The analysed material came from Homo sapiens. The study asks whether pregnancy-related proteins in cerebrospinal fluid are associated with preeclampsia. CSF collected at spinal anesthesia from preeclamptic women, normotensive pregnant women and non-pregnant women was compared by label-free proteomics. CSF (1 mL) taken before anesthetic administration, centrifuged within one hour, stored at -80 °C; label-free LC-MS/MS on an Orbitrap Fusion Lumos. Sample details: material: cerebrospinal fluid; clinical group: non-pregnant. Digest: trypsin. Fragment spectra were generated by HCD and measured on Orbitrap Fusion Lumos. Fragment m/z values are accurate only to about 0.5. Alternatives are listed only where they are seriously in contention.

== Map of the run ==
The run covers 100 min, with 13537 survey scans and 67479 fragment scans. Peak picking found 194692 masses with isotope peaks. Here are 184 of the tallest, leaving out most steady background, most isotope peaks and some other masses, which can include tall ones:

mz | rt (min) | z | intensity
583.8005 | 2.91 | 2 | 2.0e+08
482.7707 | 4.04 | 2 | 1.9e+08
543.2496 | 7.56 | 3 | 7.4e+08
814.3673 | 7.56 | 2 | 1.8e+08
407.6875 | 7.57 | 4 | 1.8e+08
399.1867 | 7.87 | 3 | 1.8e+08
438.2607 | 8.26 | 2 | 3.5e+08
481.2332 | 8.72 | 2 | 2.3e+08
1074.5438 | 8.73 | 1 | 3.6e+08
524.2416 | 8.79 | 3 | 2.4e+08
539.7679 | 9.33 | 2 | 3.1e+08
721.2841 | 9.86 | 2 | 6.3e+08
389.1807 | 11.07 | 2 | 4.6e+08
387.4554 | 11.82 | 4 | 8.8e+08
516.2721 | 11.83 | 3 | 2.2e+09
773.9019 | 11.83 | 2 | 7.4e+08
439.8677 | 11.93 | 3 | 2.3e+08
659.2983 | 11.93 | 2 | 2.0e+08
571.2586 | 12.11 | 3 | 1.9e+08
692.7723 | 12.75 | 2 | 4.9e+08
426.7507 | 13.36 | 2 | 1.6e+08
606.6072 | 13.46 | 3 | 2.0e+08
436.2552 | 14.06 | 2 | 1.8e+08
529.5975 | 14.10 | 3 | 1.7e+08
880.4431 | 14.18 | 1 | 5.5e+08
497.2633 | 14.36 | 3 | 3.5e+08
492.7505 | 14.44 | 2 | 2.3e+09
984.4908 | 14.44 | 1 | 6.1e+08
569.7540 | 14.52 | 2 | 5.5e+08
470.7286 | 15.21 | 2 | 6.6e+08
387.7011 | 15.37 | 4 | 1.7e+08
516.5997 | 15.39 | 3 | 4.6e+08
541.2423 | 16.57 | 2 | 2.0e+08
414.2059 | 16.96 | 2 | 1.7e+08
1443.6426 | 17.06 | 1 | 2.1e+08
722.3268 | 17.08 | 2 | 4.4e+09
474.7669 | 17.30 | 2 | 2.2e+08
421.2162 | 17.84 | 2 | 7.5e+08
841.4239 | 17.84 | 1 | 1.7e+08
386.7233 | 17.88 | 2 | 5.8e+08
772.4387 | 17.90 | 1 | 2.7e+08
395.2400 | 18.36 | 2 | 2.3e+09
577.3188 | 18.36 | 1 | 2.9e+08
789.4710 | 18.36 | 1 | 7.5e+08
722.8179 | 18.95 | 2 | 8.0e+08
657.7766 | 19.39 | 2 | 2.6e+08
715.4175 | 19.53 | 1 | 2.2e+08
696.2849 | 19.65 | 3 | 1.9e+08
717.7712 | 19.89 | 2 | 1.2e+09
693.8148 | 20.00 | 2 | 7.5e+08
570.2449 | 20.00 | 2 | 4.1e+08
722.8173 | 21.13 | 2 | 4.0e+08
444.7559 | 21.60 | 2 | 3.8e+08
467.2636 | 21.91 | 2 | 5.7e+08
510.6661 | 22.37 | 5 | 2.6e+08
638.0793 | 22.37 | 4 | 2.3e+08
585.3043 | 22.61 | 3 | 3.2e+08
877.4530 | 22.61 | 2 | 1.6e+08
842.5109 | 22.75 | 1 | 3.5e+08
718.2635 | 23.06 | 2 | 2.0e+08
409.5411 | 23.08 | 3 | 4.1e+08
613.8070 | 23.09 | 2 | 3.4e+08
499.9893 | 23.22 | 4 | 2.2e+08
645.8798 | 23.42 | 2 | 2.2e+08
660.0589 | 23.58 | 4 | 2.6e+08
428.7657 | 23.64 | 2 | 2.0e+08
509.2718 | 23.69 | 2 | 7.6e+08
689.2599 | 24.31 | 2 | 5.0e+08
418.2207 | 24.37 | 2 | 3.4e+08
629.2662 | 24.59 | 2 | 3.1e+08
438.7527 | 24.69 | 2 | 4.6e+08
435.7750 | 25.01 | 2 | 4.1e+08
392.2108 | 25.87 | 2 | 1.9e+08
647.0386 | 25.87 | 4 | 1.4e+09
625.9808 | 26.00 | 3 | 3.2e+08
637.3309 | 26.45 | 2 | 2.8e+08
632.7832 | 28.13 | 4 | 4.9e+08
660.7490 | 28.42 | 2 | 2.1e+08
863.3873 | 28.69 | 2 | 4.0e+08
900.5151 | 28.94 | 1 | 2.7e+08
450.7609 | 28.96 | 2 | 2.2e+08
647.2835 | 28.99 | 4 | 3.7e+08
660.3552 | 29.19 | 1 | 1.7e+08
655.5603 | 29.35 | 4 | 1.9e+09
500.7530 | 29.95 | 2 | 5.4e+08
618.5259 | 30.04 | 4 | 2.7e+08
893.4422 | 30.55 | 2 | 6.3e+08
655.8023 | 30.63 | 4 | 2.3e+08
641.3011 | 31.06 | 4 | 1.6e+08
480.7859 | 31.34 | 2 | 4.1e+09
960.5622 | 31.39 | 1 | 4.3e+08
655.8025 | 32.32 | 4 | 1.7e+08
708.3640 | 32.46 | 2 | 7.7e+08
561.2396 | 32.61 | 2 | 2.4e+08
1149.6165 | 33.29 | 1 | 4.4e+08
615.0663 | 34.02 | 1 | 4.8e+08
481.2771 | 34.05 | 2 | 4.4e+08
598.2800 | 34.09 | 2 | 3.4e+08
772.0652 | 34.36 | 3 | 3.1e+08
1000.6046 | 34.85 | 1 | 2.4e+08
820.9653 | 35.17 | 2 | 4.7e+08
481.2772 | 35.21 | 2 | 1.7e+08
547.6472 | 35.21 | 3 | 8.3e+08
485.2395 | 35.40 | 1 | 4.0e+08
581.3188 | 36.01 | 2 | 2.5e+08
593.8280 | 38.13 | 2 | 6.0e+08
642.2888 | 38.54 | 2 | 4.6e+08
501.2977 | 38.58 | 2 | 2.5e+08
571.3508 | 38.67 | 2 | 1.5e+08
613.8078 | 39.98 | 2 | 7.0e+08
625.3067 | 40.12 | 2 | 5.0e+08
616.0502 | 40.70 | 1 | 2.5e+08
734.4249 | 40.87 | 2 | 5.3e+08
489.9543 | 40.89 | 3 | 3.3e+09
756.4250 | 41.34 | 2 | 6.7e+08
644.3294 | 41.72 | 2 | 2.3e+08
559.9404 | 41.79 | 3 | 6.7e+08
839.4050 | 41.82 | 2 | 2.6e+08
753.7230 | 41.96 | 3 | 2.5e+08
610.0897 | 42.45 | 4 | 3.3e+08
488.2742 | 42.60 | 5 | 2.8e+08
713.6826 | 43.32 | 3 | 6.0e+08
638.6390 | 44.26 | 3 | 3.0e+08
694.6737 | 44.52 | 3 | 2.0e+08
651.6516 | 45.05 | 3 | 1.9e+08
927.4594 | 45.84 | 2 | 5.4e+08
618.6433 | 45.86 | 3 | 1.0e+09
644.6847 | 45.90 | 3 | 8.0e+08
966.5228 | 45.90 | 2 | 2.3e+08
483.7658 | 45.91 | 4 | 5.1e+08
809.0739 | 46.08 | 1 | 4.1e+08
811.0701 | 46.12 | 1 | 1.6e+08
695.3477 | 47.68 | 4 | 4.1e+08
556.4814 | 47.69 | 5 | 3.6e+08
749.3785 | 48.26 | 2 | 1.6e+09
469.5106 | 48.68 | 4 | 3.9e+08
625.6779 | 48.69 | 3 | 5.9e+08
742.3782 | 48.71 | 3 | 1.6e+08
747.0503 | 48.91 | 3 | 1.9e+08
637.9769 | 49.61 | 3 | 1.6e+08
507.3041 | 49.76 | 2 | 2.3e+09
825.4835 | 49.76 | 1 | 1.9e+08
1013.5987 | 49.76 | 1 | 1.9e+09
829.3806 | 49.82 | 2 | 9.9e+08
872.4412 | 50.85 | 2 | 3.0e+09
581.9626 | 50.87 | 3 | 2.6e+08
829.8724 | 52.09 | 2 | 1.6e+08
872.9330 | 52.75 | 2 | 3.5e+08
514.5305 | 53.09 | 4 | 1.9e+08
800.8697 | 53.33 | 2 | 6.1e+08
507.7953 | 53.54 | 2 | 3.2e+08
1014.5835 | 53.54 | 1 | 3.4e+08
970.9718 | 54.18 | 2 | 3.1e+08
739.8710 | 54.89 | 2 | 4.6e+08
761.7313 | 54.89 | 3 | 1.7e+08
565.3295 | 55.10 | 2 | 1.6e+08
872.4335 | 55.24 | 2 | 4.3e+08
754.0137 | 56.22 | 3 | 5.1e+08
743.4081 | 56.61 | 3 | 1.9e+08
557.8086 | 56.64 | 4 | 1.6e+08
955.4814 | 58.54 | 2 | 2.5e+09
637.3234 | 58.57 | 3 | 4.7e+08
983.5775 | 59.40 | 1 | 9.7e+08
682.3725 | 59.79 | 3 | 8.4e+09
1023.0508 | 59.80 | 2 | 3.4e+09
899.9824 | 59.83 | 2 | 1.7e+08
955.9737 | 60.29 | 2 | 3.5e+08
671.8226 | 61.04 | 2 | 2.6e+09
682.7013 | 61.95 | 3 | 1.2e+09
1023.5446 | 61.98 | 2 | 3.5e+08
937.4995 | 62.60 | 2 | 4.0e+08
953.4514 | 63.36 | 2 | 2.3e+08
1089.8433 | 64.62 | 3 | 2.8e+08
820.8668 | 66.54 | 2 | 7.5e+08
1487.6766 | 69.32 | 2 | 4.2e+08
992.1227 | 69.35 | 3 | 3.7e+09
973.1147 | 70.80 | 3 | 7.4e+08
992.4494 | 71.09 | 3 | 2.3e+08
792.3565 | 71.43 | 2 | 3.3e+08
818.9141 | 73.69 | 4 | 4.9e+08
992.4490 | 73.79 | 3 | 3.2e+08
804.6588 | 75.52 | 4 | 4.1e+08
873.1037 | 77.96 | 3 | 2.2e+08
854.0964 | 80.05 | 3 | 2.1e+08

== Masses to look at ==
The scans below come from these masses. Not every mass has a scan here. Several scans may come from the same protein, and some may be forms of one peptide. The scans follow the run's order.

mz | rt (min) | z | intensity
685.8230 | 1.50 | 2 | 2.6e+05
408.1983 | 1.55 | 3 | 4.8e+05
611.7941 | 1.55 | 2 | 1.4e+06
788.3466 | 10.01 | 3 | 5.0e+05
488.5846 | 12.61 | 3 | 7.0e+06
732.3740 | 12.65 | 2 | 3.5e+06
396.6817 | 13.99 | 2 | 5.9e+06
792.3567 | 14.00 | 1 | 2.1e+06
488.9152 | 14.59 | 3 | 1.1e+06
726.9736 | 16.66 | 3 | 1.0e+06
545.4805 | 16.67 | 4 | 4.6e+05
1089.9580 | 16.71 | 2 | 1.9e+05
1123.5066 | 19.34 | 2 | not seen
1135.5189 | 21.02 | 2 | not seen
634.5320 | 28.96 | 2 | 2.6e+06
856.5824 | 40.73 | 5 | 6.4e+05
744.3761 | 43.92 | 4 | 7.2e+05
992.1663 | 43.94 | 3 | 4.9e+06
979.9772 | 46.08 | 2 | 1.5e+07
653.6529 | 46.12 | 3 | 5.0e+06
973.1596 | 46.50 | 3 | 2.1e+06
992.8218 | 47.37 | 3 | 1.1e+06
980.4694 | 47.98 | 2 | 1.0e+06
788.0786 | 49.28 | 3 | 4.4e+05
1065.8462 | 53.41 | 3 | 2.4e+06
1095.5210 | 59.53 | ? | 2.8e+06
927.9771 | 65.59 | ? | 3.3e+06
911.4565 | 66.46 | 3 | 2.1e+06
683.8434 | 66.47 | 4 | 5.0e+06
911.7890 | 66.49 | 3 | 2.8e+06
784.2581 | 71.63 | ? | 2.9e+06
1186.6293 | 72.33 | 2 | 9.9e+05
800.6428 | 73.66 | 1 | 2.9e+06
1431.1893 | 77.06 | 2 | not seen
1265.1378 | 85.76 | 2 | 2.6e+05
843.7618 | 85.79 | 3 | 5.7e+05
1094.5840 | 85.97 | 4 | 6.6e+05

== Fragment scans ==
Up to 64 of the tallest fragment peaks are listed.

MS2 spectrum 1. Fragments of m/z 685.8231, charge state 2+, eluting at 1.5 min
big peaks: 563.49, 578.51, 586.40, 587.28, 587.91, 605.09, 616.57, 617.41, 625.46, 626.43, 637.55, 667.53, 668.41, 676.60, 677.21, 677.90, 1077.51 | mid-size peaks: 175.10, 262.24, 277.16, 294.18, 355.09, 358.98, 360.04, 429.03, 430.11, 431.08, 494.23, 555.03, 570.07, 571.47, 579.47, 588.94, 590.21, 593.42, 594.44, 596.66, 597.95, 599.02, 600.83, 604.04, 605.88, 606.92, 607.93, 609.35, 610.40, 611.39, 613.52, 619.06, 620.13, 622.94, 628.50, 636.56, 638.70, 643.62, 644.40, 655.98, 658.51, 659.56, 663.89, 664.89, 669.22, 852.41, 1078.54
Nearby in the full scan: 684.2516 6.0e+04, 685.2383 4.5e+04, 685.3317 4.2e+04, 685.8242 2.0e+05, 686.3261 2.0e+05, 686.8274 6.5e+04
Proposed peptide: HRAETQEQQ[Deamidated]SR
Est. probability: 65%
Competing matches: HRAETQEQ[Deamidated]QSR (prob. 25%)
Same sequence; the site is what is uncertain.
Protein: G-protein coupled receptor 37-like 1 (GPR37L1, O60883)
Fragment ions (first sequence): 175.10 (y1), 262.24 (y2), 277.16 (b2-NH3), 294.18 (b2), 494.23 (b4), 617.41 (y10^2+), 677.21 (precursor-H2O^2+), 852.41 (b7), 1077.51 (y9), 1078.54 (y9 M+1)

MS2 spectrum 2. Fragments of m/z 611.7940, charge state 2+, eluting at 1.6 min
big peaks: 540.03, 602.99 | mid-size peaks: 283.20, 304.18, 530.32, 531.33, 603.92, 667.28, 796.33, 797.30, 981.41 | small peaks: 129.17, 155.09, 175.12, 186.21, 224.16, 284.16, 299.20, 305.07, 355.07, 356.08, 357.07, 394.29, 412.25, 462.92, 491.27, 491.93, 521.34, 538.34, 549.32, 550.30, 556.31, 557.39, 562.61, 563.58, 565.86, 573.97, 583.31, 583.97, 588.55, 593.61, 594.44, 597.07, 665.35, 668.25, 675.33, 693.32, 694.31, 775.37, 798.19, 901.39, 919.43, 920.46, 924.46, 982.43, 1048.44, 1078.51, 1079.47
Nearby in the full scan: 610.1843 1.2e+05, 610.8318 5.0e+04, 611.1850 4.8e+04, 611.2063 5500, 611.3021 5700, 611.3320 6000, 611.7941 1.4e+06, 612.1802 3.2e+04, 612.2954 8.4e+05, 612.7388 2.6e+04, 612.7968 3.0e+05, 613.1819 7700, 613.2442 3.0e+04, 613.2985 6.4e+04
Proposed peptide: GSPGKEHPEER
Est. probability: 99%
Protein: Seizure 6-like protein (SEZ6L, Q9BYH1)
Fragment ions: 175.12 (y1), 304.18 (y2), 462.92 (y7^2+), 491.27 (y8^2+), 530.32 (y4), 531.33 (y4 M+1), 538.34 (b6-H2O), 540.03 (y9^2+), 556.31 (b6), 583.31 (y10^2+), 602.99 (precursor-H2O^2+), 667.28 (y5), 668.25 (y5 M+1), 693.32 (b7), 694.31 (b7 M+1), 796.33 (y6), 797.30 (y6 M+1), 919.43 (b9), 920.46 (b9 M+1), 981.41 (y8), 982.43 (y8 M+1), 1078.51 (y9), 1079.47 (y9 M+1)

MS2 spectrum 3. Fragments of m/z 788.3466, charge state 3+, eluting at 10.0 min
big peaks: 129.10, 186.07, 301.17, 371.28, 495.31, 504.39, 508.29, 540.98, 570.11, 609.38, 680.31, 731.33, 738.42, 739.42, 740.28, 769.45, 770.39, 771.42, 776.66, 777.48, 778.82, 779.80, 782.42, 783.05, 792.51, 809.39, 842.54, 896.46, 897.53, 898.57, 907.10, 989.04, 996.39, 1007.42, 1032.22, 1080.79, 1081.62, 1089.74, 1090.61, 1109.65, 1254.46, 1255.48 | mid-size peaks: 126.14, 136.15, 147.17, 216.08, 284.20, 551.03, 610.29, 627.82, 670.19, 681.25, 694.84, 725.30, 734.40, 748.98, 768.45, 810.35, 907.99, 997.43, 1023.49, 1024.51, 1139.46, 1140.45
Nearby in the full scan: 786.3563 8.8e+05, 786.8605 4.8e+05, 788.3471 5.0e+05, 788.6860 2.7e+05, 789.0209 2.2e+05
Proposed peptide: GKDSYETSQLDDQSAETHSHK
Est. probability: 90%
Protein: Osteopontin (SPP1, P10451)
Fragment ions: 129.10 (y1-H2O), 136.15 (immonium Y), 147.17 (y1), 186.07 (b2), 284.20 (y2), 301.17 (b3), 371.28 (y3), 508.29 (y4), 609.38 (y5), 627.82 (y11^2+), 670.19 (b12^2+), 680.31 (b6), 681.25 (b6 M+1), 725.30 (b13-H2O^2+), 734.40 (b13^2+), 738.42 (y6), 782.42 (precursor-H2O^3+), 809.39 (y7), 810.35 (y7 M+1), 842.54 (y15^2+), 896.46 (y8), 897.53 (y8 M+1), 907.10 (y16^2+), 996.39 (b9), 997.43 (b9 M+1), 1024.51 (y9), 1032.22 (y18^2+), 1089.74 (y19^2+), 1139.46 (y10), 1140.45 (y10 M+1), 1254.46 (y11), 1255.48 (y11 M+1)

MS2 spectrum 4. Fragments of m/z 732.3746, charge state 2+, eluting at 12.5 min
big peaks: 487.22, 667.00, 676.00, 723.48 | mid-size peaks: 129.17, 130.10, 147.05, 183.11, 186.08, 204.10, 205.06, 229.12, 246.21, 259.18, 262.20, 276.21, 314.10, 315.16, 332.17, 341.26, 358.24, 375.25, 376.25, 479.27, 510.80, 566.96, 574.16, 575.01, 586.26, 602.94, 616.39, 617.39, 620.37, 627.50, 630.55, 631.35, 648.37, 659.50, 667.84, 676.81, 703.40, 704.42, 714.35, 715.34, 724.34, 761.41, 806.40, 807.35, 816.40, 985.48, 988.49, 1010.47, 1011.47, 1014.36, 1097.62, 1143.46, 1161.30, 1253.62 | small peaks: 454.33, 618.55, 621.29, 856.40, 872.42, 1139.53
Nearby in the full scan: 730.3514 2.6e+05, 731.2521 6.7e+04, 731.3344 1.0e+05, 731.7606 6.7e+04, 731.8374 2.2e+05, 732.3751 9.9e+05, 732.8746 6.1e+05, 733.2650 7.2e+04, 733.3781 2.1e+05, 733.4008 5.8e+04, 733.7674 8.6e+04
Proposed peptide: IPNEGHISHFQGK
Est. probability: 99%
Protein: Neural cell adhesion molecule L1-like protein (CHL1, O00533)
Fragment ions: 129.17 (y1-H2O), 147.05 (y1), 183.11 (a2), 186.08 (y2-H2O), 204.10 (y2), 314.10 (y3-H2O), 332.17 (y3), 454.33 (b4), 479.27 (y4), 616.39 (y5), 620.37 (a6), 627.50 (y11^2+), 648.37 (b6), 667.00 (y12-H2O^2+), 676.00 (y12^2+), 703.40 (y6), 704.42 (y6 M+1), 723.48 (precursor-H2O^2+), 761.41 (b7), 816.40 (y7), 985.48 (b9), 1010.47 (y9), 1011.47 (y9 M+1), 1139.53 (y10), 1253.62 (y11)

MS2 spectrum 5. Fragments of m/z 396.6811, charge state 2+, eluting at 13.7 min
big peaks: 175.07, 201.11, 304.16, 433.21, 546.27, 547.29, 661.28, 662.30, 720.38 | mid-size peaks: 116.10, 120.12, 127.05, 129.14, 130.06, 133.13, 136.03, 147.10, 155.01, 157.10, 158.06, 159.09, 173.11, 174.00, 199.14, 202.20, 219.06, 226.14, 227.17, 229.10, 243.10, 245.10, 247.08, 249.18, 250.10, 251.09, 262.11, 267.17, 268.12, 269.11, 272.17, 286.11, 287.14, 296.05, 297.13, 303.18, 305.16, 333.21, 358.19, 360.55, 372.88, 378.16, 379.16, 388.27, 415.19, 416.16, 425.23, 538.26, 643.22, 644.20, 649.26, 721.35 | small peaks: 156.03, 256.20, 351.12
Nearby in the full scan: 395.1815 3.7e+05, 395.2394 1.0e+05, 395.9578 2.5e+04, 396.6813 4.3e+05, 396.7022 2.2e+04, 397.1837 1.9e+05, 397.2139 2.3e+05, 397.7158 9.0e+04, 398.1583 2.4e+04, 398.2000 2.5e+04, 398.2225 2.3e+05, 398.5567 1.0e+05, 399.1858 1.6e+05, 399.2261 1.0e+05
Proposed peptide: AQSAGMDL
Est. probability: 99%
Protein: Protocadherin-10 (PCDH10, Q9P2E7)
Fragment ions: 229.10 (y2-H2O), 247.08 (y2), 269.11 (b3-H2O), 287.14 (b3), 358.19 (b4), 378.16 (y3), 415.19 (b5), 546.27 (b6), 547.29 (b6 M+1), 643.22 (b7-H2O), 644.20 (b7-NH3), 661.28 (b7), 662.30 (b7 M+1), 721.35 (y7)

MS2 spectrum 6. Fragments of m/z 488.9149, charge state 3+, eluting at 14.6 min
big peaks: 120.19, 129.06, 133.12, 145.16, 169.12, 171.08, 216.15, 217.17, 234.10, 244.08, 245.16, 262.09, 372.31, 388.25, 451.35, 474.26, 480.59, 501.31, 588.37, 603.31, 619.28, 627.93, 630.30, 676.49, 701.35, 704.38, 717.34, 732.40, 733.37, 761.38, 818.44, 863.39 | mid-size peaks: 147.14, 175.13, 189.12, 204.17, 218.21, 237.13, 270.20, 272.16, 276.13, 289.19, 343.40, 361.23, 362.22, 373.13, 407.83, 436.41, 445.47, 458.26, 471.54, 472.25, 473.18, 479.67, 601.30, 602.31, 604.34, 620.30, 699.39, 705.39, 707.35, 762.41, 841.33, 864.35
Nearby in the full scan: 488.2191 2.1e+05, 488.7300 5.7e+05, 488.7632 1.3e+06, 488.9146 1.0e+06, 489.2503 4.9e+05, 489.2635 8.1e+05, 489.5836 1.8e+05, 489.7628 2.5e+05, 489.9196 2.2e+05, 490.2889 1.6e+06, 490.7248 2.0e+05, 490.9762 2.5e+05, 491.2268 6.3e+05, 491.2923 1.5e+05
Proposed peptide: IPNEGHISHFQ[Deamidated]GK
Est. probability: 50%
Protein: Neural cell adhesion molecule L1-like protein (CHL1, O00533), if the peptide is right
Fragment ions: 120.19 (immonium F), 147.14 (y1), 204.17 (y2), 451.35 (y12^3+), 627.93 (y11^2+), 676.49 (y12^2+), 704.38 (y6), 705.39 (y6 M+1), 761.38 (b7), 762.41 (b7 M+1)

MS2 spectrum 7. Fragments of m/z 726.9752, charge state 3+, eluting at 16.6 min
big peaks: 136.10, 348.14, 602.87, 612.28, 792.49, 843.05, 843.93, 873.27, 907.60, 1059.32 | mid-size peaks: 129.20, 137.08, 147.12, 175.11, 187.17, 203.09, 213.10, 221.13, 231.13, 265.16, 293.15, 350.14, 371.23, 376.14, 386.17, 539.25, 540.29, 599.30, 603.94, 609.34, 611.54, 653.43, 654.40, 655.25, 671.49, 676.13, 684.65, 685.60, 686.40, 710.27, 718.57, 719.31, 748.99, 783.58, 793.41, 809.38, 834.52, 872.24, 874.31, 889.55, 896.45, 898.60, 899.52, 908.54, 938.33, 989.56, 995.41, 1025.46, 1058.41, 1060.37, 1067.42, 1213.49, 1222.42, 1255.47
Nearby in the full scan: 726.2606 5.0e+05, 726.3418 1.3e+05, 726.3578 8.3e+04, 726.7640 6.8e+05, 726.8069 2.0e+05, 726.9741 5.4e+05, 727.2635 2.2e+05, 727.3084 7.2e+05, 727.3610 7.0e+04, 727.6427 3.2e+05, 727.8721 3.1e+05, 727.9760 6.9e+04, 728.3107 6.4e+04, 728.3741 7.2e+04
Relative to scan 3, the neutral mass is about 184.11 Da lighter. The peaks in common include that scan's y1, y3, y5, y7 and y8.
Proposed peptide: DSYETSQLDDQ[Deamidated]SAETHSHK
Est. probability: 95%
Protein: Osteopontin (SPP1, P10451)
Fragment ions: 129.20 (y1-H2O), 136.10 (immonium Y), 147.12 (y1), 175.11 (a2), 203.09 (b2), 348.14 (b3-H2O), 371.23 (y3), 609.34 (y5), 748.99 (y13^2+), 783.58 (y14-H2O^2+), 792.49 (y14^2+), 809.38 (y7), 843.05 (y15^2+), 896.45 (y8), 907.60 (y16^2+), 1025.46 (y9), 1255.47 (y11)

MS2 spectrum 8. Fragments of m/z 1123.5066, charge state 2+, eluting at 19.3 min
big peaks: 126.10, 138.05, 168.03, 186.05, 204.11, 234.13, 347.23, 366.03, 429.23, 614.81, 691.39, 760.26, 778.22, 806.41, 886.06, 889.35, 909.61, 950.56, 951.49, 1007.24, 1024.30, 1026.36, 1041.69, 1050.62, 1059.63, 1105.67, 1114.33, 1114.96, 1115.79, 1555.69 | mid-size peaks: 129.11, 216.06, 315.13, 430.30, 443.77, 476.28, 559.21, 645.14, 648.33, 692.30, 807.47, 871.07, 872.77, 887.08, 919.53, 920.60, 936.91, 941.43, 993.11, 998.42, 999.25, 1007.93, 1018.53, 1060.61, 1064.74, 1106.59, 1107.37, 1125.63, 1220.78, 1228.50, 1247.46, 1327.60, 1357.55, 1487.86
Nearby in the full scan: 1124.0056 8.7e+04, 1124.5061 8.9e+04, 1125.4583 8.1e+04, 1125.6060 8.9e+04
Proposed peptide: KANDESN[Deamidated]EHSDVIDSQELSK
Est. probability: 60%
Competing matches: KAN[Deamidated]DESNEHSDVIDSQELSK (prob. 35%)
Same sequence; the site is what is uncertain.
Protein: Osteopontin (SPP1, P10451)
Fragment ions (first sequence): 129.11 (y1-H2O), 216.06 (y2-H2O), 234.13 (y2), 347.23 (y3), 429.23 (b4), 476.28 (y4), 614.81 (b11^2+), 691.39 (y6), 692.30 (y6 M+1), 760.26 (b7), 806.41 (y7), 807.47 (y7 M+1), 886.06 (b16^2+), 889.35 (b8), 909.61 (y16^2+), 919.53 (y8), 950.56 (b17^2+), 998.42 (a9), 1007.24 (b18^2+), 1018.53 (y9), 1024.30 (y18^2+), 1026.36 (b9), 1050.62 (b19^2+ or y19-H2O^2+), 1059.63 (y19^2+), 1114.96 (precursor-H2O^2+), 1228.50 (b11), 1327.60 (b12), 1357.55 (y12), 1555.69 (b14)

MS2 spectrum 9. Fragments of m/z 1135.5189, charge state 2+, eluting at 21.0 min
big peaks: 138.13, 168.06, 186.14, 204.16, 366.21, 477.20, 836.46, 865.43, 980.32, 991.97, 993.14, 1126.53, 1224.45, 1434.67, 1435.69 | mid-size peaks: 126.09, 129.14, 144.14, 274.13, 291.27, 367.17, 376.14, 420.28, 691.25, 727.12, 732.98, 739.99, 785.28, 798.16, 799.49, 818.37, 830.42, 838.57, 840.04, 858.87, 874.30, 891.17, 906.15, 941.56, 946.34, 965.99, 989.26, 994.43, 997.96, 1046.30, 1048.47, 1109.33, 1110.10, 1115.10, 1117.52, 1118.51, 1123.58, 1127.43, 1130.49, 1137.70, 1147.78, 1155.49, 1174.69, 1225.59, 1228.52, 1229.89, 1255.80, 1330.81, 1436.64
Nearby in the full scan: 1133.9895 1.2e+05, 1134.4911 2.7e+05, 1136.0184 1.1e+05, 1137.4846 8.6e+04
Proposed peptide: ACTSQGCGKPITEESSTLGEGSK
Est. probability: 99%
Protein: Neural cell adhesion molecule L1-like protein (CHL1, O00533)
Fragment ions: 129.14 (y1-H2O), 274.13 (y3-NH3), 291.27 (y3), 420.28 (y4), 477.20 (y5), 691.25 (y7 or b8-NH3), 818.37 (b9-H2O), 836.46 (b9), 865.43 (y9), 994.43 (y10), 997.96 (y20^2+), 1046.30 (b11), 1048.47 (y21^2+), 1123.58 (y11), 1126.53 (precursor-H2O^2+), 1130.49 (b12-NH3), 1224.45 (y12), 1225.59 (y12 M+1), 1434.67 (y14), 1435.69 (y14 M+1)

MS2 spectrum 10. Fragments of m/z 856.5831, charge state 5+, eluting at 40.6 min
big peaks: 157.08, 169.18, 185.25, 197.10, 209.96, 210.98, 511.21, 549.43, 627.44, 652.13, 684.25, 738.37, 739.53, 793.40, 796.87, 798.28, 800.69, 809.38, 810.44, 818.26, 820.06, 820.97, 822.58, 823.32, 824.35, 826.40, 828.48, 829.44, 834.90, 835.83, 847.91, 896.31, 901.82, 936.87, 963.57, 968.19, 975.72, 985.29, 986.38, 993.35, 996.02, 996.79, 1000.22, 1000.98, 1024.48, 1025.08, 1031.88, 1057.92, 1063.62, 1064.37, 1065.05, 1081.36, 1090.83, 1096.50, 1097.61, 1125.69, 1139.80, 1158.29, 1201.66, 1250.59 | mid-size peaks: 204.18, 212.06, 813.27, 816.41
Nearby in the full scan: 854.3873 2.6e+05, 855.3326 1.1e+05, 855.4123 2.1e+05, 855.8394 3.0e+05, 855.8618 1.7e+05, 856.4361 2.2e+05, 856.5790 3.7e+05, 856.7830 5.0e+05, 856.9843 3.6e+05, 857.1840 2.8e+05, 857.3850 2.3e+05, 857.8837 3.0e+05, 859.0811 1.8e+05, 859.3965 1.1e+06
Proposed peptide: AIPVAQDLNAPSDWDS[Phospho]RGKDSYETSQLDDQSAETHSHK
Est. probability: 25%
Competing matches: AIPVAQDLNAPS[Phospho]DWDSRGKDSYETSQLDDQSAETHSHK (prob. 25%); AIPVAQDLNAPSDWDSRGKDSY[Phospho]ETSQLDDQSAETHSHK (prob. 15%); AIPVAQDLNAPSDWDSRGKDS[Phospho]YETSQLDDQSAETHSHK (prob. 5%)
Same sequence; the site is what is uncertain.
Protein: Osteopontin (SPP1, P10451), if the peptide is right
Fragment ions (first sequence): 157.08 (a2), 185.25 (b2), 738.37 (y6), 739.53 (y6 M+1), 809.38 (y7), 823.32 (b22^3+), 896.31 (y8 or y23^3+), 993.35 (b10), 1024.48 (y9), 1096.50 (y28^3+)

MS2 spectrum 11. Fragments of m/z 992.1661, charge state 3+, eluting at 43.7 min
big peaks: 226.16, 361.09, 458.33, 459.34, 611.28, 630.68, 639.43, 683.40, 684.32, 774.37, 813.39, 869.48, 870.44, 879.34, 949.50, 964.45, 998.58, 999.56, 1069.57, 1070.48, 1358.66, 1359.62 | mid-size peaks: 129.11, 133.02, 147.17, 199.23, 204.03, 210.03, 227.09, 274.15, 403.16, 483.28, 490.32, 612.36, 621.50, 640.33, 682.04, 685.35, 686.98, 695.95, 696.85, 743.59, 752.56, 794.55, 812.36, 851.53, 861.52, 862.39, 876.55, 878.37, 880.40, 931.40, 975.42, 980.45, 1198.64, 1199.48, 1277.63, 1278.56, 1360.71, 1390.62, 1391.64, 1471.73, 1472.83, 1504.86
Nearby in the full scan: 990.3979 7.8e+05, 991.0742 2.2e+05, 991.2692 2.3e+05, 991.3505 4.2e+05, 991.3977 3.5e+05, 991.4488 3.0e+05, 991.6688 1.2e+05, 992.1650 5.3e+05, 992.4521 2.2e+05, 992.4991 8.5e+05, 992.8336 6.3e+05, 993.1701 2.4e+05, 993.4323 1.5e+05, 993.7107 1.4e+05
Proposed peptide: KPQSAVYSTGSNGILLC[Carbamidomethyl]EAEGEPQPTIK
Est. probability: 99%
Protein: Neural cell adhesion molecule L1-like protein (CHL1, O00533)
Fragment ions: 129.11 (y1-H2O), 147.17 (y1), 226.16 (b2), 361.09 (y3), 458.33 (y4), 459.34 (y4 M+1), 611.28 (b6 or b12^2+), 639.43 (b13^2+), 683.40 (y6), 684.32 (y6 M+1), 686.98 (b14-H2O^2+), 695.95 (b14^2+), 743.59 (b15-H2O^2+), 752.56 (b15^2+), 774.37 (b7), 812.36 (y7), 851.53 (y8-H2O), 861.52 (b8), 869.48 (y8), 870.44 (y8 M+1), 878.37 (y16^2+), 998.58 (y9), 999.56 (y9 M+1), 1069.57 (y10), 1070.48 (y10 M+1), 1198.64 (y11), 1277.63 (b13), 1278.56 (b13 M+1), 1358.66 (y12), 1359.62 (y12 M+1), 1390.62 (b14), 1471.73 (y13)

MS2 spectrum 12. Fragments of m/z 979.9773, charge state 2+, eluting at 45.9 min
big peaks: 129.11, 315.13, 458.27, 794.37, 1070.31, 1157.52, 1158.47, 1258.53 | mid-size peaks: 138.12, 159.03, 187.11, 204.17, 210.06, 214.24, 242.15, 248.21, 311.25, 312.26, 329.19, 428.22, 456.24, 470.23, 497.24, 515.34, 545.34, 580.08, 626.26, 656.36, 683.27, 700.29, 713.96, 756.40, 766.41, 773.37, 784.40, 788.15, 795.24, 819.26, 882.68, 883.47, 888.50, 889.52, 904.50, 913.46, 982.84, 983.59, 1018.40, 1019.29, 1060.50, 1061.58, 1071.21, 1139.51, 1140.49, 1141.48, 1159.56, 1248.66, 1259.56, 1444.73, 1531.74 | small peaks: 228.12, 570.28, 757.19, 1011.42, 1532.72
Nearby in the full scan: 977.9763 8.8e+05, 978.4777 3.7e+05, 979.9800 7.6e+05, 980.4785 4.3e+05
Proposed peptide: SVQLSWTPGDDNNSPITK
Est. probability: 99%
Protein: Neuronal cell adhesion molecule (NRCAM, Q92823)
Fragment ions: 129.11 (y1-H2O), 159.03 (immonium W), 187.11 (b2), 248.21 (y2), 315.13 (b3), 428.22 (b4), 458.27 (y4), 497.24 (b5-H2O), 515.34 (b5), 545.34 (y5), 570.28 (y11-H2O^2+), 683.27 (b6-H2O), 713.96 (y13-H2O^2+), 756.40 (y7-NH3), 766.41 (y14^2+), 773.37 (y7), 784.40 (b7-H2O), 888.50 (y8), 889.52 (y8 M+1), 1060.50 (y10), 1139.51 (y11-H2O), 1140.49 (y11-NH3), 1141.48 (y11-NH3 M+1), 1157.52 (y11), 1158.47 (y11 M+1), 1258.53 (y12), 1259.56 (y12 M+1), 1444.73 (y13), 1531.74 (y14), 1532.72 (y14 M+1)

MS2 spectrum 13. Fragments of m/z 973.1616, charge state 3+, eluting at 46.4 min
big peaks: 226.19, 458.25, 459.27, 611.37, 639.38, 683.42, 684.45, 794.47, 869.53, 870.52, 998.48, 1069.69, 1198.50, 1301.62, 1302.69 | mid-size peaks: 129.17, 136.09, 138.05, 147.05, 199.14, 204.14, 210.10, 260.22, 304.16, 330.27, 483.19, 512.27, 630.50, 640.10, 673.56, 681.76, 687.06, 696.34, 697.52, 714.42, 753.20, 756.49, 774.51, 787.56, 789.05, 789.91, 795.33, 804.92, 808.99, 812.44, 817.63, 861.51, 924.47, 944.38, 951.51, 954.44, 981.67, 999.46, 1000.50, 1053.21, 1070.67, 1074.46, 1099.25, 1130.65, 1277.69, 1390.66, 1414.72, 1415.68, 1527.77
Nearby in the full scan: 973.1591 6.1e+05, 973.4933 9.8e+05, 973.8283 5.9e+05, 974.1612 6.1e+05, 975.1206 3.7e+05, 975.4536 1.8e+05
Compared with scan 11, this peptide measures about 57.01 Da lighter. Shared peaks include scan 11's y1, y4, y6, y7, y8, y9, y10 and y11. Shifted by that mass: scan 11's y12 to 1301.62, y13 to 1414.72.
Proposed peptide: KPQSAVYSTGSNGILLCEAEGEPQPTIK
Est. probability: 99%
Protein: Neural cell adhesion molecule L1-like protein (CHL1, O00533)
Fragment ions: 129.17 (y1-H2O), 136.09 (immonium Y), 147.05 (y1), 226.19 (b2), 260.22 (y2), 458.25 (y4), 459.27 (y4 M+1), 512.27 (b5), 611.37 (b6), 639.38 (b13^2+), 683.42 (y6), 684.45 (y6 M+1), 687.06 (b14-H2O^2+), 696.34 (b14^2+), 774.51 (b7), 794.47 (y7-H2O), 795.33 (y7-H2O M+1), 808.99 (b16^2+), 812.44 (y7), 861.51 (b8), 869.53 (y8), 870.52 (y8 M+1), 951.51 (b19-H2O^2+), 998.48 (y9), 999.46 (y9 M+1), 1069.69 (y10), 1070.67 (y10 M+1), 1198.50 (y11), 1277.69 (b13), 1301.62 (y12), 1302.69 (y12 M+1), 1390.66 (b14), 1414.72 (y13), 1415.68 (y13 M+1), 1527.77 (y14)

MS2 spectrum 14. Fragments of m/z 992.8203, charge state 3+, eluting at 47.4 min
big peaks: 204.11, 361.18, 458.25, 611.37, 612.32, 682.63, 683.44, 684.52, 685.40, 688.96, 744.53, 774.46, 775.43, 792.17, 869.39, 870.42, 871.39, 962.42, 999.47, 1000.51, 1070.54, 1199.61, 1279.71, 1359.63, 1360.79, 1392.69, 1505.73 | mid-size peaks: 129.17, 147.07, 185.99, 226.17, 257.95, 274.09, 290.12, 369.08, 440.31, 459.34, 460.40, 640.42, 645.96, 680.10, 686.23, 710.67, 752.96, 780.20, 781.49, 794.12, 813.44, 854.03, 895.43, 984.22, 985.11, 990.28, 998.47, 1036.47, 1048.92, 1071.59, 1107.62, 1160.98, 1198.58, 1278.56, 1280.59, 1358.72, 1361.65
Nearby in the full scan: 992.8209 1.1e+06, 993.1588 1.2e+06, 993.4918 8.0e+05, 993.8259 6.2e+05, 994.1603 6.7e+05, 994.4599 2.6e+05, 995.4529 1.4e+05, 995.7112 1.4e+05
Against scan 11, this peptide measures about 1.96 Da heavier. Recurring here: that scan's b2, b7, b15^2+, y1, y3 and y4.
Proposed peptide: KPQSAVYSTGSN[Deamidated]GILLC[Carbamidomethyl]EAEGEPQ[Deamidated]PTIK
Est. probability: 55%
Competing matches: KPQ[Deamidated]SAVYSTGSNGILLC[Carbamidomethyl]EAEGEPQ[Deamidated]PTIK (prob. 30%); KPQ[Deamidated]SAVYSTGSN[Deamidated]GILLC[Carbamidomethyl]EAEGEPQPTIK (prob. 5%)
Same sequence; the site is what is uncertain.
Protein: Neural cell adhesion molecule L1-like protein (CHL1, O00533)
Fragment ions (first sequence): 129.17 (y1-H2O), 147.07 (y1), 226.17 (b2), 361.18 (y3), 440.31 (y4-H2O), 458.25 (y4), 459.34 (y4 M+1), 611.37 (b6), 684.52 (y6), 685.40 (y6 M+1), 752.96 (b15^2+), 774.46 (b7), 813.44 (y7), 870.42 (y8), 871.39 (y8 M+1), 962.42 (b9), 999.47 (y9), 1000.51 (y9 M+1), 1070.54 (y10), 1071.59 (y10 M+1), 1199.61 (y11), 1278.56 (b13), 1359.63 (y12)

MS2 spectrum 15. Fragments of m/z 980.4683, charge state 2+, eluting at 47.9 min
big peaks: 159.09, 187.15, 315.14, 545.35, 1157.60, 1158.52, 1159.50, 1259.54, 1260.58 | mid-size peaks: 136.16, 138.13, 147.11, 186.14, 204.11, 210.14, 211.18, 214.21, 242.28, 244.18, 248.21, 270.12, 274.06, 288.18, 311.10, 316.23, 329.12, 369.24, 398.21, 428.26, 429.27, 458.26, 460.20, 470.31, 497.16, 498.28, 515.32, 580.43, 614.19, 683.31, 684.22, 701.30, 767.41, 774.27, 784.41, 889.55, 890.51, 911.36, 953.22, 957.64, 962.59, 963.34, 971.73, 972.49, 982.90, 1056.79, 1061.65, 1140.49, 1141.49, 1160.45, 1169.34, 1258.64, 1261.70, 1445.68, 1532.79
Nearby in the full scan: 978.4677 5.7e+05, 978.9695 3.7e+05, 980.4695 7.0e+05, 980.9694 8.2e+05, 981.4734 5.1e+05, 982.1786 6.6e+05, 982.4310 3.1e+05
Relative to scan 12, the neutral mass is about 0.98 Da heavier. Recurring here: that scan's b2, b3, b4, b5, y2, y4 and y5.
Proposed peptide: SVQLSWTPGDDNN[Deamidated]SPITK
Est. probability: 65%
Competing matches: SVQLSWTPGDDN[Deamidated]NSPITK (prob. 30%)
Same sequence; the site is what is uncertain.
Protein: Neuronal cell adhesion molecule (NRCAM, Q92823)
Fragment ions (first sequence): 147.11 (y1), 187.15 (b2), 248.21 (y2), 315.14 (b3), 428.26 (b4), 458.26 (y4), 497.16 (b5-H2O), 515.32 (b5), 545.35 (y5), 683.31 (b6-H2O), 701.30 (b6), 774.27 (y7 or a7), 784.41 (b7-H2O), 889.55 (y8), 971.73 (precursor-H2O^2+), 1061.65 (y10), 1140.49 (y11-H2O), 1158.52 (y11), 1159.50 (y11 M+1), 1259.54 (y12), 1260.58 (y12 M+1), 1445.68 (y13), 1532.79 (y14)

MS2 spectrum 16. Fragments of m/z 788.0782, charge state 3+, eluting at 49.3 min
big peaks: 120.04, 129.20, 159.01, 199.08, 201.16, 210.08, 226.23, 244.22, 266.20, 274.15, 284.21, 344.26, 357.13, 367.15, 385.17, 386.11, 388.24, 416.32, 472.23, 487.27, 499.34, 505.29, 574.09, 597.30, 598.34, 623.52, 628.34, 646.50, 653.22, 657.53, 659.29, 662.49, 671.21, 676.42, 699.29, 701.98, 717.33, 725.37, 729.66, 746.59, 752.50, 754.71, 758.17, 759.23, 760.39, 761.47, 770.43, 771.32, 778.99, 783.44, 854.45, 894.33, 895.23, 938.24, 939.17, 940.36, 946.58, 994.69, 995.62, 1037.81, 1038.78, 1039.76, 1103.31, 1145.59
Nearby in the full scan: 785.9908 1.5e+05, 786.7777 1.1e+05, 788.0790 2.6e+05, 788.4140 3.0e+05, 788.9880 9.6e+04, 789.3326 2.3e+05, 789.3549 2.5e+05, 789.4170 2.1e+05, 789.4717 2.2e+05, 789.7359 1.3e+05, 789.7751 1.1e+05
Proposed peptide: ASQSISSWLAWYQQ[Deamidated]KPGKAPK
Est. probability: 85%
Competing matches: ASQSISSWLAWYQ[Deamidated]QKPGKAPK (prob. 10%)
Same sequence; the site is what is uncertain.
Protein: Immunoglobulin kappa variable 1-5 (IGKV1-5, P01602)
Fragment ions (first sequence): 226.23 (y2-H2O), 244.22 (y2), 487.27 (b5), 597.30 (y6), 701.98 (y12^2+), 725.37 (y7), 754.71 (b13^2+), 854.45 (y8), 895.23 (y15^2+), 938.24 (y16^2+), 1038.78 (y18^2+), 1145.59 (y10)

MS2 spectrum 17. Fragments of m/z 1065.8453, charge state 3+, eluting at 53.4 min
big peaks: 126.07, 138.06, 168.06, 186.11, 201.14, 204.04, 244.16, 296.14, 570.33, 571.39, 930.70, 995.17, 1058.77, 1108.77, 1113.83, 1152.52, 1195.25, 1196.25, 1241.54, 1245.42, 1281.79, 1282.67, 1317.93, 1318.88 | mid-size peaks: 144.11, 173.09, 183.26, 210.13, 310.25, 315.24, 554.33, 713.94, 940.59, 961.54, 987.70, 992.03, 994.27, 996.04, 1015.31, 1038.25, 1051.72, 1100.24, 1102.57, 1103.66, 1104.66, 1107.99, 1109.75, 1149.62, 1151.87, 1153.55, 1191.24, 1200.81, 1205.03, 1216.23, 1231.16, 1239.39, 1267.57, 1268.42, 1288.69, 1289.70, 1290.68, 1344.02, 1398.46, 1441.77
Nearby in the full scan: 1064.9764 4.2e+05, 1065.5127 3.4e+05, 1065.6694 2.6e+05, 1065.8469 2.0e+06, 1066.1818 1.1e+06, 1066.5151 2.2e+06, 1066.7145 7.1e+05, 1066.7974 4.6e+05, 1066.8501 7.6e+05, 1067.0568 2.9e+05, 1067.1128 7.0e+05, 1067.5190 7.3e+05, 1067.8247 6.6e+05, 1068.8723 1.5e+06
Proposed peptide: VTISC[Carbamidomethyl]TGSSSNIGAGYDVHWYQ[Deamidated]QLPGTAPK
Est. probability: 60%
Competing matches: VTISC[Carbamidomethyl]TGSSSNIGAGYDVHWYQQ[Deamidated]LPGTAPK (prob. 35%)
Same sequence; the site is what is uncertain.
Protein: Immunoglobulin lambda variable 1-40 (IGLV1-40, P01703)
Fragment ions (first sequence): 173.09 (a2), 201.14 (b2), 244.16 (y2), 296.14 (b3-H2O), 315.24 (y3), 570.33 (y6), 571.39 (y6 M+1), 713.94 (y12^2+), 940.59 (y9), 995.17 (y18^2+), 1051.72 (y19^2+), 1103.66 (y10), 1108.77 (y20^2+), 1152.52 (y21^2+), 1239.39 (y23^2+), 1267.57 (y24^2+), 1289.70 (y11), 1290.68 (y11 M+1), 1398.46 (y26^2+)

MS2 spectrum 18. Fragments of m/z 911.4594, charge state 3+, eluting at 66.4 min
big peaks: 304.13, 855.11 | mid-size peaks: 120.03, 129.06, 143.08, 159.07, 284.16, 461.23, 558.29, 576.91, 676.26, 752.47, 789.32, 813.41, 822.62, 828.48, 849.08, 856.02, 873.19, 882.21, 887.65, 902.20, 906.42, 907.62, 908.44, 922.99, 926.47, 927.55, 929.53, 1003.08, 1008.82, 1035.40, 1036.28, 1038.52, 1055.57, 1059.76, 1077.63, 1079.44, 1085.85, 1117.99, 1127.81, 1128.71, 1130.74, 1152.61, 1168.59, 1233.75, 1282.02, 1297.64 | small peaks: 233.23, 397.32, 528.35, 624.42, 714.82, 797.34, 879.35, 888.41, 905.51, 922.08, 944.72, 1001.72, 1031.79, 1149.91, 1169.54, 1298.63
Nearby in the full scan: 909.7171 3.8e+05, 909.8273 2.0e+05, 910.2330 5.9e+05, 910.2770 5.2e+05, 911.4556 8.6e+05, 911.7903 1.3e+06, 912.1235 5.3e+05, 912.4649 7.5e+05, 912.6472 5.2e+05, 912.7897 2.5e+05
Proposed peptide: GLPPLHIYWMNIELEHIEQDER
Est. probability: 99%
Protein: Neural cell adhesion molecule L1-like protein (CHL1, O00533)
Fragment ions: 143.08 (a2), 159.07 (immonium W), 304.13 (y2), 528.35 (y8^2+), 676.26 (y5), 789.32 (y6), 828.48 (y13^2+), 855.11 (y20^3+), 908.44 (y7-H2O), 926.47 (y7), 927.55 (y7 M+1), 1003.08 (y15^2+), 1038.52 (y8-NH3), 1055.57 (y8), 1077.63 (b9), 1168.59 (y9), 1169.54 (y9 M+1), 1282.02 (y20^2+), 1297.64 (y10), 1298.63 (y10 M+1)

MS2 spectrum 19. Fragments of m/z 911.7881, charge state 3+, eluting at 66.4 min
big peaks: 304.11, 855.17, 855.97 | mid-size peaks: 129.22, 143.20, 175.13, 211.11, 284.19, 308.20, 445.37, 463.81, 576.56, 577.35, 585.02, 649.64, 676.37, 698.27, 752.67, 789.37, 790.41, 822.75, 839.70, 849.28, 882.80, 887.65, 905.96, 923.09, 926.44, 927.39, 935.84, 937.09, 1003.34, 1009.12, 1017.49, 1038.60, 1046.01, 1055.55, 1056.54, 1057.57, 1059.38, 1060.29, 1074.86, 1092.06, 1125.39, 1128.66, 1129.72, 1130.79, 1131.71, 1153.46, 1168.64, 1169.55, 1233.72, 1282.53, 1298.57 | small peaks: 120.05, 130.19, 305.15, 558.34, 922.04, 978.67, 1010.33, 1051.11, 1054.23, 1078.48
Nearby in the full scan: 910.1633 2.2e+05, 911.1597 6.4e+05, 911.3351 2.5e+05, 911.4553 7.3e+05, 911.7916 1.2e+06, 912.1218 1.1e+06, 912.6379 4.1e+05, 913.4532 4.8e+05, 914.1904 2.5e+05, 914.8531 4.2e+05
Proposed peptide: GLPPLHIYWMN[Deamidated]IELEHIEQDER
Est. probability: 35%
Competing matches: GLPPLHIYWMNIELEHIEQDER via the M+1 peak (prob. 15%); GLPPLHIYWMNIELEHIEQ[Deamidated]DER (prob. 5%)
Protein: Neural cell adhesion molecule L1-like protein (CHL1, O00533), if the peptide is right
Fragment ions (first sequence): 143.20 (a2), 175.13 (y1), 304.11 (y2), 308.20 (b6^2+), 463.81 (y7^2+), 676.37 (y5), 789.37 (y6), 790.41 (y6 M+1), 822.75 (y19^3+), 849.28 (y20-H2O^3+), 855.17 (y20^3+), 905.96 (precursor-H2O^3+), 922.04 (y14^2+), 926.44 (y7), 1003.34 (y15^2+), 1055.55 (y8), 1056.54 (y8 M+1), 1060.29 (y16^2+), 1128.66 (y17^2+), 1168.64 (y9), 1169.55 (y9 M+1), 1233.72 (y19^2+)

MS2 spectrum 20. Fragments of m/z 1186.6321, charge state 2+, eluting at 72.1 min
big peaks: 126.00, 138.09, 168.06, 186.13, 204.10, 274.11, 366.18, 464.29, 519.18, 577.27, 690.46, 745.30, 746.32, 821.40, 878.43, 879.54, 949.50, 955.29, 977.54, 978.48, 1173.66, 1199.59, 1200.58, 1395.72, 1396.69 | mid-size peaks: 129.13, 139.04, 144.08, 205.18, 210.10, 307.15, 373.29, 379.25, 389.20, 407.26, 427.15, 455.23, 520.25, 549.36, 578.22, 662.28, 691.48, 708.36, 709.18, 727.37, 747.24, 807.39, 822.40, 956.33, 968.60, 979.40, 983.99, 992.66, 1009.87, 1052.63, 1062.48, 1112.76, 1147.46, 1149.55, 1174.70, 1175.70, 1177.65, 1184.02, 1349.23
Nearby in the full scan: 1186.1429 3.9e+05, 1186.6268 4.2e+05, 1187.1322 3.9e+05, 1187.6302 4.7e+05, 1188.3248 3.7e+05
Proposed peptide: AVVHGILMGVPVPFPIPEPDGCK
Est. probability: 99%
Protein: NPC intracellular cholesterol transporter 2 (NPC2, P61916)
Fragment ions: 129.13 (y1-H2O), 307.15 (y3), 379.25 (a4), 389.20 (b4-H2O), 407.26 (b4), 464.29 (b5), 519.18 (y5), 520.25 (y5 M+1), 549.36 (a6), 577.27 (b6), 578.22 (b6 M+1), 690.46 (b7), 691.48 (b7 M+1), 727.37 (y7-H2O), 745.30 (y7), 746.32 (y7 M+1), 821.40 (b8), 822.40 (b8 M+1), 878.43 (b9), 879.54 (b9 M+1), 949.50 (a10), 955.29 (y9 or y18^2+), 977.54 (b10), 978.48 (b10 M+1), 983.99 (y19^2+), 1173.66 (b12), 1174.70 (b12 M+1), 1177.65 (precursor-H2O^2+), 1199.59 (y11), 1200.58 (y11 M+1), 1395.72 (y13), 1396.69 (y13 M+1)

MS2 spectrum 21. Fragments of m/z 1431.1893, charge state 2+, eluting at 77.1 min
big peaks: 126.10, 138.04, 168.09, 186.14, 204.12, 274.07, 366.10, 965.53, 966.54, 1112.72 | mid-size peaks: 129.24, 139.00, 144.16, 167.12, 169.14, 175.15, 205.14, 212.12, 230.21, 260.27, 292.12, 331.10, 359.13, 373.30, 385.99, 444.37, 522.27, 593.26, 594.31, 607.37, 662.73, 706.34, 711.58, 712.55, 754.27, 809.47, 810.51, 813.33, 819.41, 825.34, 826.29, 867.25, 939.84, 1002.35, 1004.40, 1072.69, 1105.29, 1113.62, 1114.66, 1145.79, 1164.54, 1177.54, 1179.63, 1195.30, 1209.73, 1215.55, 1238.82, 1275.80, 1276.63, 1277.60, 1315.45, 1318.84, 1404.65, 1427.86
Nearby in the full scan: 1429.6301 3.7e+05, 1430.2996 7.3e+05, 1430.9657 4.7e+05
Proposed peptide: TKTYSEDNFEELQYFPNFYALLK via the M+1 peak
Est. probability: 65%
Competing matches: TKTYSEDNFEELQ[Deamidated]YFPNFYALLK (prob. 25%)
Protein: Secretogranin-3 (SCG3, Q8WXD2)
Fragment ions (first sequence): 129.24 (y1-H2O), 212.12 (b2-H2O), 230.21 (b2), 260.27 (y2), 331.10 (b3), 373.30 (y3), 444.37 (y4), 607.37 (y5), 754.27 (y6), 825.34 (b7), 965.53 (y8), 966.54 (y8 M+1), 1112.72 (y9), 1113.62 (y9 M+1), 1215.55 (b10), 1275.80 (y10), 1276.63 (y10 M+1)

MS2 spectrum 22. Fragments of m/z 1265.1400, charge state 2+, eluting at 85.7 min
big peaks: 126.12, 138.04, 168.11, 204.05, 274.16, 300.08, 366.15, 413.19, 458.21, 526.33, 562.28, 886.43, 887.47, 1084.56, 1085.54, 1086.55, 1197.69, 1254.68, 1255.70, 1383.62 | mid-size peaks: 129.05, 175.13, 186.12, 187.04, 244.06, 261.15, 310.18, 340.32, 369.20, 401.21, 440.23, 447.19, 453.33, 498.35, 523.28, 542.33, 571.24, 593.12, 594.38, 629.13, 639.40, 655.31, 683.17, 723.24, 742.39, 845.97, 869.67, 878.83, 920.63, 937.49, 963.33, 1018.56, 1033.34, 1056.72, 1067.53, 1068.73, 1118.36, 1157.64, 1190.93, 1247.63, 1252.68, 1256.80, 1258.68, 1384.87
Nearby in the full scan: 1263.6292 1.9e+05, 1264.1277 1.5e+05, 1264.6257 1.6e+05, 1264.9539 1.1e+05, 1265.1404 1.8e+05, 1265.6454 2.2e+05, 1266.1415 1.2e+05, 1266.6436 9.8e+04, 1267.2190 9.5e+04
Proposed peptide: GEILLLEC[Carbamidomethyl]FAEGLPTPQVDWNK
Est. probability: 99%
Protein: Neural cell adhesion molecule L1-like protein (CHL1, O00533)
Fragment ions: 129.05 (y1-H2O), 187.04 (b2), 261.15 (y2), 300.08 (b3), 413.19 (b4), 447.19 (y3), 498.35 (a5), 526.33 (b5), 562.28 (y4), 639.40 (b6), 886.43 (y7), 887.47 (y7 M+1), 1067.53 (y9-NH3), 1084.56 (y9), 1085.54 (y9 M+1), 1197.69 (y10), 1247.63 (a11), 1254.68 (y11), 1255.70 (y11 M+1), 1383.62 (y12)

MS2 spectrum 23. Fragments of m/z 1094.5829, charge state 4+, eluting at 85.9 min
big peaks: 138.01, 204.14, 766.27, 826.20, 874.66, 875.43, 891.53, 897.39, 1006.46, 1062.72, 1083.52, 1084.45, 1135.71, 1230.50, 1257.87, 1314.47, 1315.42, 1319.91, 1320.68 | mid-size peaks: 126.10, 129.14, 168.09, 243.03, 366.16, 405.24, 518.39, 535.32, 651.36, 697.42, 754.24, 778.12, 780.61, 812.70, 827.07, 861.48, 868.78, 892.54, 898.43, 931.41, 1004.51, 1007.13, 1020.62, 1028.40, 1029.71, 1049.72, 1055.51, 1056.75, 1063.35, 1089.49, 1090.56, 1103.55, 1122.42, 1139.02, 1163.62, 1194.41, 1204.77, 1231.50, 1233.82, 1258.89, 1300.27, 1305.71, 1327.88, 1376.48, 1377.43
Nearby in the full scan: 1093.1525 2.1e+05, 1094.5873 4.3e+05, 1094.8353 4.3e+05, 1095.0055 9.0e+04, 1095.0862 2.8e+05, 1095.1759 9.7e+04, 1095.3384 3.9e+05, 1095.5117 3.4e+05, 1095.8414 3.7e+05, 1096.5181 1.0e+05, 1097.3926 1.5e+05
Proposed peptide: EKLEPITLQSGQSLVLPC[Carbamidomethyl]RPPIGLPPPIIFWMDNSFQR via the M+1 peak
Est. probability: 20%
Competing matches: EKLEPITLQSGQSLVLPC[Carbamidomethyl]R[Deamidated]PPIGLPPPIIFWMDNSFQR (prob. 10%); EKLEPITLQ[Deamidated]SGQSLVLPC[Carbamidomethyl]RPPIGLPPPIIFWMDNSFQR (prob. 5%)
Protein: Neuronal cell adhesion molecule (NRCAM, Q92823), if the peptide is right
Fragment ions (first sequence): 651.36 (y5), 766.27 (y6), 812.70 (b15^2+), 826.20 (y13^2+), 874.66 (y14^2+), 897.39 (y7), 898.43 (y7 M+1), 1083.52 (y8), 1084.45 (y8 M+1), 1163.62 (b21-H2O^2+), 1230.50 (y9), 1231.50 (y9 M+1), 1257.87 (b23^2+), 1314.47 (b24^2+), 1319.91 (y22^2+), 1376.48 (y23^2+)

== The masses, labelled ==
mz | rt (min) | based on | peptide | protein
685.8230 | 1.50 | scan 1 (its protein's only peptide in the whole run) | HRAETQEQQ[Deamidated]SR (site uncertain) | GPR37L1 (rests on one peptide)
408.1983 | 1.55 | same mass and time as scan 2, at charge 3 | GSPGKEHPEER | SEZ6L
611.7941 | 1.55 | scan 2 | GSPGKEHPEER | SEZ6L
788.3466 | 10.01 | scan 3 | GKDSYETSQLDDQSAETHSHK | SPP1
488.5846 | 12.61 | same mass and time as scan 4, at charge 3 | IPNEGHISHFQGK | CHL1
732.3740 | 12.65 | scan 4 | IPNEGHISHFQGK | CHL1
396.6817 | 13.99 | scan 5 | AQSAGMDL | PCDH10
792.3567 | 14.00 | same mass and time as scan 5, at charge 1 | AQSAGMDL | PCDH10
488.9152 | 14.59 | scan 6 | IPNEGHISHFQ[Deamidated]GK (only a guess) | CHL1, if the peptide is right
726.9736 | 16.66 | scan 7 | DSYETSQLDDQ[Deamidated]SAETHSHK | SPP1
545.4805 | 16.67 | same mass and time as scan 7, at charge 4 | DSYETSQLDDQ[Deamidated]SAETHSHK | SPP1
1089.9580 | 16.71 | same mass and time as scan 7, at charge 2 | DSYETSQLDDQ[Deamidated]SAETHSHK | SPP1
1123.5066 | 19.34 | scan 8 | KANDESN[Deamidated]EHSDVIDSQELSK (site uncertain) | SPP1
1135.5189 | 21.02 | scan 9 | ACTSQGCGKPITEESSTLGEGSK | CHL1
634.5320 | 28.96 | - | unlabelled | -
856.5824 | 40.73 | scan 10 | AIPVAQDLNAPSDWDS[Phospho]RGKDSYETSQLDDQSAETHSHK (only a guess) | SPP1, if the peptide is right
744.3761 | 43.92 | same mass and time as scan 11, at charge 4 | KPQSAVYSTGSNGILLC[Carbamidomethyl]EAEGEPQPTIK | CHL1
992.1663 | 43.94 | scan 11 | KPQSAVYSTGSNGILLC[Carbamidomethyl]EAEGEPQPTIK | CHL1
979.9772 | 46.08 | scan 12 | SVQLSWTPGDDNNSPITK | NRCAM
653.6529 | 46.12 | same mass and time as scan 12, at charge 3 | SVQLSWTPGDDNNSPITK | NRCAM
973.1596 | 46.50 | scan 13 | KPQSAVYSTGSNGILLCEAEGEPQPTIK | CHL1
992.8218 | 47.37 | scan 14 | KPQSAVYSTGSN[Deamidated]GILLC[Carbamidomethyl]EAEGEPQ[Deamidated]PTIK (site uncertain) | CHL1
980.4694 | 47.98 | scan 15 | SVQLSWTPGDDNN[Deamidated]SPITK (site uncertain) | NRCAM
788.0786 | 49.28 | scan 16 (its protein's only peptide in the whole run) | ASQSISSWLAWYQQ[Deamidated]KPGKAPK (site uncertain) | IGKV1-5 (rests on one peptide)
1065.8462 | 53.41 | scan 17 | VTISC[Carbamidomethyl]TGSSSNIGAGYDVHWYQ[Deamidated]QLPGTAPK (site uncertain) | IGLV1-40
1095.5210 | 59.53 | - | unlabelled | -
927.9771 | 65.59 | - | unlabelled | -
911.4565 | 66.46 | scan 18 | GLPPLHIYWMNIELEHIEQDER | CHL1
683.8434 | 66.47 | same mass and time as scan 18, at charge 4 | GLPPLHIYWMNIELEHIEQDER | CHL1
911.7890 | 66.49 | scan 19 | GLPPLHIYWMN[Deamidated]IELEHIEQDER (only a guess) | CHL1, if the peptide is right
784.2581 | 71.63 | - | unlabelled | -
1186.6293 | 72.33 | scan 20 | AVVHGILMGVPVPFPIPEPDGCK | NPC2
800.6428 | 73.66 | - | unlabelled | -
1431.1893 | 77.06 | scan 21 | TKTYSEDNFEELQYFPNFYALLK via the M+1 peak (modification uncertain) | SCG3
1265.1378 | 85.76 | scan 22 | GEILLLEC[Carbamidomethyl]FAEGLPTPQVDWNK | CHL1
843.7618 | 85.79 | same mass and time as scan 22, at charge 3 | GEILLLEC[Carbamidomethyl]FAEGLPTPQVDWNK | CHL1
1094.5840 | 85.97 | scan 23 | EKLEPITLQSGQSLVLPC[Carbamidomethyl]RPPIGLPPPIIFWMDNSFQR via the M+1 peak (only a guess) | NRCAM, if the peptide is right

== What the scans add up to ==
- Scans 3, 7 and 8: 3 peptides of Osteopontin (SPP1, P10451). These scans cover residues 221-241 and 249-268 of its 314 residues. Scan 10 may belong here too.
- Scans 4, 9, 11, 13, 14, 18 and 22: 5 peptides of Neural cell adhesion molecule L1-like protein (CHL1, O00533). These scans cover residues 94-106, 158-179, 255-276, 336-363 and 995-1017 of its 1208 residues. Scans 6 and 19 may belong here too.